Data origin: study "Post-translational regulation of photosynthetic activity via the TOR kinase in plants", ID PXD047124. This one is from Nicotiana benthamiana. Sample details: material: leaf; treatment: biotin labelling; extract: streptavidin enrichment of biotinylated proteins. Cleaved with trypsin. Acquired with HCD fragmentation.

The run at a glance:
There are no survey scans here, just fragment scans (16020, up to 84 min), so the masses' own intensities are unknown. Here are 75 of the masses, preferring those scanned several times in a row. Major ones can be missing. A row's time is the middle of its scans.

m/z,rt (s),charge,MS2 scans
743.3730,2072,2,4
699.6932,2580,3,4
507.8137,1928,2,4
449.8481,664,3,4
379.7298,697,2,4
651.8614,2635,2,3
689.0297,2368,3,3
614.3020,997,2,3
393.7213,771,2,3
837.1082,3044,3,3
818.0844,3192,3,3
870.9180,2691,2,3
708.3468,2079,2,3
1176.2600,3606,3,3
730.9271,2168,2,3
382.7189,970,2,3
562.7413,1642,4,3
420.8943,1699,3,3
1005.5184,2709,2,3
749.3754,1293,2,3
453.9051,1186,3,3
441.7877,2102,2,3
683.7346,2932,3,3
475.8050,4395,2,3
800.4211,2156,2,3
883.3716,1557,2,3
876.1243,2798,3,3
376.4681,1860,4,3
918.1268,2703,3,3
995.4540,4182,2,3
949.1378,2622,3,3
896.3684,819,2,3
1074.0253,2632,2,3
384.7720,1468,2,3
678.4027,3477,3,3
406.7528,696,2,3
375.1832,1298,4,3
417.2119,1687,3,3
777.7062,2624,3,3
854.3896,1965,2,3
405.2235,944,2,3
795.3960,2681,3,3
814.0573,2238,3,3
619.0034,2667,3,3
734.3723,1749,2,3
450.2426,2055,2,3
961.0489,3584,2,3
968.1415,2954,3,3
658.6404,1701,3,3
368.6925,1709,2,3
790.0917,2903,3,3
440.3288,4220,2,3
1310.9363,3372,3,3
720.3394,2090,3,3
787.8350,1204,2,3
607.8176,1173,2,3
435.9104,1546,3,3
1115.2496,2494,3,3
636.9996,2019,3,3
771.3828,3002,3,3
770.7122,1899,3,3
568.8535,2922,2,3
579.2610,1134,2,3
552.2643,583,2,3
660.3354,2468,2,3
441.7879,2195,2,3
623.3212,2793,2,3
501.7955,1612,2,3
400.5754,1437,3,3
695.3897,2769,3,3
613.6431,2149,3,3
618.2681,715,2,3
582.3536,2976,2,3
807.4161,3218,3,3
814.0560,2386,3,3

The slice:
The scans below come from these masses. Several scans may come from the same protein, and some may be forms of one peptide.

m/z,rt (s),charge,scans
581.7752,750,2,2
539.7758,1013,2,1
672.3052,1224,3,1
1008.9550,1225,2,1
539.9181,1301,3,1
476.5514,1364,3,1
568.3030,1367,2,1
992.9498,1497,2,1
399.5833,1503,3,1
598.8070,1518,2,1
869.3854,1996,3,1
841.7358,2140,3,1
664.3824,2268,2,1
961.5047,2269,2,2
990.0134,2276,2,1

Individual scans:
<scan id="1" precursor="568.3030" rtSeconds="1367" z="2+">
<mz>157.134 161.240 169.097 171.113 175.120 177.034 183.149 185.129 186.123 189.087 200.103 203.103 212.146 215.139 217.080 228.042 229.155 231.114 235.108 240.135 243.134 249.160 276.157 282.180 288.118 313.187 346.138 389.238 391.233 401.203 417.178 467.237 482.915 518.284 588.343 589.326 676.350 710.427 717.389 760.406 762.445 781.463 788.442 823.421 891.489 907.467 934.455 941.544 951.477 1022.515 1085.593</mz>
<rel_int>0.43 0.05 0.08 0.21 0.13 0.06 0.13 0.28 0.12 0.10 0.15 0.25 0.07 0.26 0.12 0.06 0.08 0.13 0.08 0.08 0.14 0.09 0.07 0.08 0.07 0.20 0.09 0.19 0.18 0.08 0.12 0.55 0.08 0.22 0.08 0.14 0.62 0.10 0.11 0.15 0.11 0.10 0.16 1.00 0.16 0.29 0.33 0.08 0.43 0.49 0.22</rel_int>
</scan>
Match: IAQFSAELEK (high)
From: Alpha-soluble NSF attachment protein (LOC107779618, A0A1S3YTM9, Nicotiana tabacum)
Annotated peaks:
276.16,y2
389.24,y3
518.28,y4
589.33,y5
676.35,y6
823.42,y7
951.48,y8
1022.52,y9
185.13,b2
313.19,b3
934.46,y8-NH3
467.24,y8-H2O²⁺
157.13,a2
200.10,internal AQ
215.14,internal EL-CO
235.11,internal FS
243.13,internal EL
288.12,internal SAE
401.20,internal SAEL

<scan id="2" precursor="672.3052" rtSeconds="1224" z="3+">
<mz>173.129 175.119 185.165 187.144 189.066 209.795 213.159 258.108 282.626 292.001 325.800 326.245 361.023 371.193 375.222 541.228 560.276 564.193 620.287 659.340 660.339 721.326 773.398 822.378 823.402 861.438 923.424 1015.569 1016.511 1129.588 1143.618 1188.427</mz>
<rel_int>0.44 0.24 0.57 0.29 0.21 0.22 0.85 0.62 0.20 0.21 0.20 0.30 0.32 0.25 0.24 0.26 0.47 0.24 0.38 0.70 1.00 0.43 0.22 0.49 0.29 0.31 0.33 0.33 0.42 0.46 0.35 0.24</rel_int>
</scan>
Match: AADLYQSEDVTTTANQC(+57.02)K (fairly high)
From: a variant or close relative of Alpha-soluble NSF attachment protein (LOC107779618, A0A1S3YTM9, Nicotiana tabacum)
Annotated peaks:
620.29,y5
721.33,y6
822.38,y7
923.42,y8
258.11,b3
371.19,b4

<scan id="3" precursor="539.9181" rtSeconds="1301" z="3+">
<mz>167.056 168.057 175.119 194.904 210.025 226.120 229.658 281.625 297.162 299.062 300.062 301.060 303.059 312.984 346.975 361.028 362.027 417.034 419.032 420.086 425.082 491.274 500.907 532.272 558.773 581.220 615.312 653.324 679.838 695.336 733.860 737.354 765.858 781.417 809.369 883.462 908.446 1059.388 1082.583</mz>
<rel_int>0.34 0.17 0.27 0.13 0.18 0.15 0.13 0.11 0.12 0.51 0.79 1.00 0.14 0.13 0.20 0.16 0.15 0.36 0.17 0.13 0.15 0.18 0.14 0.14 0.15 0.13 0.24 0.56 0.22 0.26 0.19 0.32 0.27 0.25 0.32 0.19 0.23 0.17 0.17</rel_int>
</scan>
Match: SGDEM(+15.99)TSLKDYVTR (high)
From: Heat shock cognate protein 80-like (LOC104215281, A0A1U7VN87, Nicotiana sylvestris)
Annotated peaks:
175.12,y1
653.32,y5
781.42,y6
491.27,y8²⁺
1082.58,y9
615.31,y10²⁺
679.84,y11²⁺
737.35,y12²⁺
765.86,y13²⁺
733.86,y13-CH4SO²⁺
809.37,p²⁺

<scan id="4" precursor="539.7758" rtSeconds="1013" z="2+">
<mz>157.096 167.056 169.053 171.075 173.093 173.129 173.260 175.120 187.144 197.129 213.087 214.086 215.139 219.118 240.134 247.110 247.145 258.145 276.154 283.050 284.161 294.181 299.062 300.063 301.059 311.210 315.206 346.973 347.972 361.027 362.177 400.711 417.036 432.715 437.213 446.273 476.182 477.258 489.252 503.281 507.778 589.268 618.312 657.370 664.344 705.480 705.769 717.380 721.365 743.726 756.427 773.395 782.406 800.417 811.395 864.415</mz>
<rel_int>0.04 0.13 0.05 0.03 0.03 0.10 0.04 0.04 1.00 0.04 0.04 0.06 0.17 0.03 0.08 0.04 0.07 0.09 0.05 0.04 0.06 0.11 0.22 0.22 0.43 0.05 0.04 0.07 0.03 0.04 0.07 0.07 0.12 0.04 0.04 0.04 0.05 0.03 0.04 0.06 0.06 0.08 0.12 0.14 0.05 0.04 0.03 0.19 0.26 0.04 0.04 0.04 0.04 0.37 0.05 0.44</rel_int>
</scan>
Match: TIM(+15.99)VDNIEK (high)
From: Vesicle-associated membrane protein 714 isoform X1 (LOC104237012, A0A1U7XR09, Nicotiana sylvestris)
Annotated peaks:
276.15,y2
503.28,y4
618.31,y5
717.38,y6
864.42,y7
432.72,y7²⁺
489.25,y8²⁺
215.14,b2
362.18,b3
258.15,y2-H2O
800.42,y7-CH4SO
400.71,y7-CH4SO²⁺
197.13,b2-H2O
187.14,a2
507.78,p-CH4SO²⁺
476.18,internal M(+15.99)VDN

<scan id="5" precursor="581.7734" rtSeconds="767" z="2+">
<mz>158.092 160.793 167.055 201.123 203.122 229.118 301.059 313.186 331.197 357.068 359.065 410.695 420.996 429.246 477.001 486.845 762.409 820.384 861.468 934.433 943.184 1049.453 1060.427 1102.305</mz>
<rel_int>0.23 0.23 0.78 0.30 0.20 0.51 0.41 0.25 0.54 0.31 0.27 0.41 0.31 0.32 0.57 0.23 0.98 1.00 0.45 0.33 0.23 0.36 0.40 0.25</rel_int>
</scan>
Match: LDNPDNYPSK (fairly high)
From: Methyltransferase (LOC104241283, A0A1U7Y5K5, Nicotiana sylvestris)
Annotated peaks:
331.20,y3
820.38,y7
410.70,y7²⁺
934.43,y8
1049.45,y9
229.12,b2
313.19,y3-H2O
201.12,a2

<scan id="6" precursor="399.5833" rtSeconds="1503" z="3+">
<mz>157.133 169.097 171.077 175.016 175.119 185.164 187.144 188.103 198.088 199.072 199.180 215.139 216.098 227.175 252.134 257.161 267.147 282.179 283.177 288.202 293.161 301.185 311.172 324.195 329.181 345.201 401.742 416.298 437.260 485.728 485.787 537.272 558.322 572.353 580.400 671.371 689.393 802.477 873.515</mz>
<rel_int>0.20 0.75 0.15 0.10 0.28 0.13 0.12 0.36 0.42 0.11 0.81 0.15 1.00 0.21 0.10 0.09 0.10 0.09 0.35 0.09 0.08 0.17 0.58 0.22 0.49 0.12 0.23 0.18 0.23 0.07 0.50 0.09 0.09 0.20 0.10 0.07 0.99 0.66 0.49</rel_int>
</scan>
Match: LLPAIGTDKIR (high)
From: Methyltransferase (LOC104241283, A0A1U7Y5K5, Nicotiana sylvestris)
Annotated peaks:
175.12,y1
288.20,y2
416.30,y3
689.39,y6
345.20,y6²⁺
802.48,y7
401.74,y7²⁺
873.52,y8
437.26,y8²⁺
485.79,y9²⁺
324.20,y9³⁺
227.18,b2
257.16,y4-H2O²⁺
199.18,a2
169.10,internal PA
282.18,internal LPA

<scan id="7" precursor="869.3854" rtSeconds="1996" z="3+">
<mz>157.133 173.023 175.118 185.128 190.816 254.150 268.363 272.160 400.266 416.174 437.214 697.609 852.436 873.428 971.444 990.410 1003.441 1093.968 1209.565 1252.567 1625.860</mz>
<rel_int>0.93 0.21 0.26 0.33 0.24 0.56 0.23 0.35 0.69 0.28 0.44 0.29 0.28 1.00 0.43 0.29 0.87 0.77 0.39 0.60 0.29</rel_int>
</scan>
Match: AISFPEC(+57.02)SADFQDYTPC(+57.02)TDPKR picked at isotope +1 (fairly high)
From: Methyltransferase (LOC104241283, A0A1U7Y5K5, Nicotiana sylvestris)
Annotated peaks:
175.12,y1
400.27,y3
873.43,y7
437.21,y7²⁺
1252.57,y10
1093.97,y18²⁺
185.13,b2
272.16,b3
254.15,b3-H2O
157.13,a2

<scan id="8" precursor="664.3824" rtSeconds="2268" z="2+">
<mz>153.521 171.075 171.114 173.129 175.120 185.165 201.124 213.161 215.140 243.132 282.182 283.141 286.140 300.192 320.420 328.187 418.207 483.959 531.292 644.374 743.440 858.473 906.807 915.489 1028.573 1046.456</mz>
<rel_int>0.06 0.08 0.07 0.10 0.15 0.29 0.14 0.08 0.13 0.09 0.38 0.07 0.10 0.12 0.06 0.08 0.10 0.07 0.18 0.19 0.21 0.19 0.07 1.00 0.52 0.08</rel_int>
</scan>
Match: LSVLGDVILNER (high)
From: Aluminum-activated malate transporter 5-like (LOC104248671, A0A1U7YMR2, Nicotiana sylvestris)
Annotated peaks:
175.12,y1
418.21,y3
531.29,y4
644.37,y5
743.44,y6
858.47,y7
915.49,y8
1028.57,y9
201.12,b2
300.19,b3
282.18,b3-H2O
173.13,a2
171.11,internal LG
185.17,internal VL-CO
213.16,internal VL
286.14,internal LGD
328.19,internal DVI

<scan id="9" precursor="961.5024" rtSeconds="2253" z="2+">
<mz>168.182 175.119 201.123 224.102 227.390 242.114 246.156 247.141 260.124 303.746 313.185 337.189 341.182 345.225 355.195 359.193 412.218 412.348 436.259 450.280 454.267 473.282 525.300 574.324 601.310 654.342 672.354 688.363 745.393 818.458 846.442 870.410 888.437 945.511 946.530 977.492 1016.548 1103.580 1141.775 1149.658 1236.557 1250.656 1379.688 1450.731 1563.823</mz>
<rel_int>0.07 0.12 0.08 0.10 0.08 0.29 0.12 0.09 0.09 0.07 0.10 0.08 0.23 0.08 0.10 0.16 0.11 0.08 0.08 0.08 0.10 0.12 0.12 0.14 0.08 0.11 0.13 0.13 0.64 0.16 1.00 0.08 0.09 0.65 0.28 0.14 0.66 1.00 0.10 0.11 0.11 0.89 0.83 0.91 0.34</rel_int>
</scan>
Match: GTTVLAEFSAVTGNTGAVAR (high)
From: Vesicle-associated membrane protein 714 isoform X1 (LOC104237012, A0A1U7XR09, Nicotiana sylvestris)
Annotated peaks:
175.12,y1
246.16,y2
345.23,y3
473.28,y5
574.32,y6
745.39,y8
846.44,y9
945.51,y10
1016.55,y11
1103.58,y12
1250.66,y13
1379.69,y14
1450.73,y15
1563.82,y16
260.12,b3
359.19,b4
672.35,b7
977.49,b10
242.11,b3-H2O
341.18,b4-H2O
454.27,b5-H2O
525.30,b6-H2O
654.34,b7-H2O
888.44,b9-H2O
201.12,internal TV

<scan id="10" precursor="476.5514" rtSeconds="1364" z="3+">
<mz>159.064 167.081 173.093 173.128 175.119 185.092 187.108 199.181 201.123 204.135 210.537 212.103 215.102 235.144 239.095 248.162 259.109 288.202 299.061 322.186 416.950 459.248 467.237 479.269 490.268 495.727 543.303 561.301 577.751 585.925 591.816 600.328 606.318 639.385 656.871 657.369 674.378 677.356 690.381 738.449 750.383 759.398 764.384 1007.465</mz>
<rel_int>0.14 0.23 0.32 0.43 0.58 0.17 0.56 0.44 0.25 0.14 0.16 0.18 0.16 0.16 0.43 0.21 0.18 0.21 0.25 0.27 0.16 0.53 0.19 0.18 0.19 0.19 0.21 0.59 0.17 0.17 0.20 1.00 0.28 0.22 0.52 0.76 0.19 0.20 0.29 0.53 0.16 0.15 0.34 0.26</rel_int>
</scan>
Match: TATM(+15.99)QDSAFHFR (high)
From: Vesicle-associated membrane protein 714 isoform X1 (LOC104237012, A0A1U7XR09, Nicotiana sylvestris)
Annotated peaks:
175.12,y1
322.19,y2
459.25,y3
606.32,y4
677.36,y5
764.38,y6
1007.47,y8
577.75,y9²⁺
173.09,b2
495.73,y8-NH3²⁺

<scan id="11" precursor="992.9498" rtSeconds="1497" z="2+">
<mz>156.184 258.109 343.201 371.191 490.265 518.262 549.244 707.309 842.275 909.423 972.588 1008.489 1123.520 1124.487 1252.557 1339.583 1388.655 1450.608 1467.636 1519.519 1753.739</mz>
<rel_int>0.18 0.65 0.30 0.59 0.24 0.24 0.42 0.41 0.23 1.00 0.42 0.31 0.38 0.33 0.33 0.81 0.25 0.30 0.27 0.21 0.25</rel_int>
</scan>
Match: AADLFQSEDVTTSANQC(+57.02)K (high)
From: Alpha-soluble NSF attachment protein (LOC107779618, A0A1S3YTM9, Nicotiana tabacum)
Annotated peaks:
549.24,y4
707.31,y6
909.42,y8
1008.49,y9
1123.52,y10
1252.56,y11
1339.58,y12
1467.64,y13
258.11,b3
371.19,b4
518.26,b5
1450.61,y13-NH3
343.20,a4
490.27,a5

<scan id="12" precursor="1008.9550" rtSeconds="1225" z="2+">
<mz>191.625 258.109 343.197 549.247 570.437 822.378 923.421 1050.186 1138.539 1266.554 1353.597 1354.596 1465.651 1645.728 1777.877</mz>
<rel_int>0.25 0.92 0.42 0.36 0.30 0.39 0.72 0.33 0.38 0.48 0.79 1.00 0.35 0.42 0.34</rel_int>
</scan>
Match: AADLYQSEDVTTTANQC(+57.02)K picked at isotope +2 (fairly high)
From: a variant or close relative of Alpha-soluble NSF attachment protein (LOC107779618, A0A1S3YTM9, Nicotiana tabacum)
Annotated peaks:
549.25,y4
822.38,y7
923.42,y8
1266.55,y11
1353.60,y12
258.11,b3
1354.60,y12+i

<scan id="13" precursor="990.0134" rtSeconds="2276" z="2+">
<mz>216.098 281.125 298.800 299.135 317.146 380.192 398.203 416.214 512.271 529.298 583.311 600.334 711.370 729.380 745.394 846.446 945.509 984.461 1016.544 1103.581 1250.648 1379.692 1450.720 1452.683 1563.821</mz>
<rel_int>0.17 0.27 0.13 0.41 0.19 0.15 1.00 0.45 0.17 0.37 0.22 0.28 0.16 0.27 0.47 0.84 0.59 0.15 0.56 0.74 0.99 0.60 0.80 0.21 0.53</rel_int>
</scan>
Compared with scan 9, this peptide measures about 57.02 Da heavier. Recurring here: that scan's y9, y10, y11, y12, y13, y14, y15 and y16. Shifted by that mass: scan 9's b3 to 317.15, b4 to 416.21, b7 to 729.38.
Match: (+57.02)-GTTVLAEFSAVTGNTGAVAR (low)
From: Vesicle-associated membrane protein 714 isoform X1 (LOC104237012, A0A1U7XR09, Nicotiana sylvestris), if the peptide is right
Annotated peaks:
745.39,y8
846.45,y9
945.51,y10
1016.54,y11
1103.58,y12
1250.65,y13
1379.69,y14
1450.72,y15
1563.82,y16
216.10,b2
317.15,b3
416.21,b4
529.30,b5
600.33,b6
729.38,b7
299.14,b3-H2O
398.20,b4-H2O
711.37,b7-H2O

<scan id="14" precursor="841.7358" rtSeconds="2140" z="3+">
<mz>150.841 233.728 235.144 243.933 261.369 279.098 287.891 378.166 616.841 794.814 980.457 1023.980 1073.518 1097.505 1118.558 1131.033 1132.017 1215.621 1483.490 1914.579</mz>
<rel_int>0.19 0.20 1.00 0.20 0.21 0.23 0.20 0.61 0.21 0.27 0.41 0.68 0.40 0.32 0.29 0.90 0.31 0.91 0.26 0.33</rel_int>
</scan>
Match: VYDVSSYLDEHPGGDDVVLSATGK (fairly high)
From: Cytochrome b5 (LOC107807722, A0A1S4BFP2, Nicotiana tabacum)
Annotated peaks:
1118.56,y12
1215.62,y13
1023.98,y20²⁺
1073.52,y21²⁺
1131.03,y22²⁺
378.17,b3
235.14,a2
279.10,internal YD

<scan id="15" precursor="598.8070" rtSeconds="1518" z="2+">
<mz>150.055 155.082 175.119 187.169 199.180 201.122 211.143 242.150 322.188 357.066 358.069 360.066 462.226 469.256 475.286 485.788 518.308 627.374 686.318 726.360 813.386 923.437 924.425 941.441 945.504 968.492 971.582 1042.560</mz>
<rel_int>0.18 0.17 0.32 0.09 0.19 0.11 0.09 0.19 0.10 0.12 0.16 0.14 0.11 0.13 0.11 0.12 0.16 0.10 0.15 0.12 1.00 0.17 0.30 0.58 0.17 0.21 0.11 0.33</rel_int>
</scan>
Match: AAIQSQEFFR (high)
From: Phosphoinositide phosphatase SAC3-like isoform X1 (LOC104225557, A0A1U7W6N2, Nicotiana sylvestris)
Annotated peaks:
175.12,y1
322.19,y2
469.26,y3
726.36,y5
813.39,y6
941.44,y7
923.44,y7-H2O
924.43,y7-NH3
462.23,y7-H2O²⁺
242.15,internal IQ

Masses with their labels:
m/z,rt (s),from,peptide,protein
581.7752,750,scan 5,LDNPDNYPSK,Methyltransferase (A0A1U7Y5K5)
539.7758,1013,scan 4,TIM(+15.99)VDNIEK,Vesicle-associated membrane protein 714 isoform X1 (A0A1U7XR09)
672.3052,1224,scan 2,AADLYQSEDVTTTANQC(+57.02)K,a variant or close relative of Alpha-soluble NSF attachment protein (A0A1S3YTM9)
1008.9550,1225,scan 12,AADLYQSEDVTTTANQC(+57.02)K picked at isotope +2,a variant or close relative of Alpha-soluble NSF attachment protein (A0A1S3YTM9)
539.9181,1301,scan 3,SGDEM(+15.99)TSLKDYVTR,Heat shock cognate protein 80-like (A0A1U7VN87)
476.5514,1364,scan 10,TATM(+15.99)QDSAFHFR,Vesicle-associated membrane protein 714 isoform X1 (A0A1U7XR09)
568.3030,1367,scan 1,IAQFSAELEK,Alpha-soluble NSF attachment protein (A0A1S3YTM9)
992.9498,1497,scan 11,AADLFQSEDVTTSANQC(+57.02)K,Alpha-soluble NSF attachment protein (A0A1S3YTM9)
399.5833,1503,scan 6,LLPAIGTDKIR,Methyltransferase (A0A1U7Y5K5)
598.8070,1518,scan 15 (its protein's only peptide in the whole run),AAIQSQEFFR,Phosphoinositide phosphatase SAC3-like isoform X1 (A0A1U7W6N2) (rests on one peptide)
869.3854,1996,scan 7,AISFPEC(+57.02)SADFQDYTPC(+57.02)TDPKR picked at isotope +1,Methyltransferase (A0A1U7Y5K5)
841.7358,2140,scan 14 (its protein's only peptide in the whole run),VYDVSSYLDEHPGGDDVVLSATGK,Cytochrome b5 (A0A1S4BFP2) (rests on one peptide)
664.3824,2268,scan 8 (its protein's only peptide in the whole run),LSVLGDVILNER,Aluminum-activated malate transporter 5-like (A0A1U7YMR2) (rests on one peptide)
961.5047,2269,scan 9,GTTVLAEFSAVTGNTGAVAR,Vesicle-associated membrane protein 714 isoform X1 (A0A1U7XR09)
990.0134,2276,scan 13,(+57.02)-GTTVLAEFSAVTGNTGAVAR (uncertain),"Vesicle-associated membrane protein 714 isoform X1 (A0A1U7XR09), if the peptide is right"

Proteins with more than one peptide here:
- Scans 1, 2, 11 and 12: 3 peptides of Alpha-soluble NSF attachment protein (LOC107779618, A0A1S3YTM9, Nicotiana tabacum) or of its close relatives.
- Scans 4, 9 and 10: 3 peptides of Vesicle-associated membrane protein 714 isoform X1 (LOC104237012, A0A1U7XR09, Nicotiana sylvestris). These scans cover residues 11-30, 139-147 and 162-173 of its 220 residues. Scan 13 may belong here too.
- Scans 5, 6 and 7: 3 peptides of Methyltransferase (LOC104241283, A0A1U7Y5K5, Nicotiana sylvestris). These scans cover residues 69-90, 355-364 and 440-450 of its 597 residues.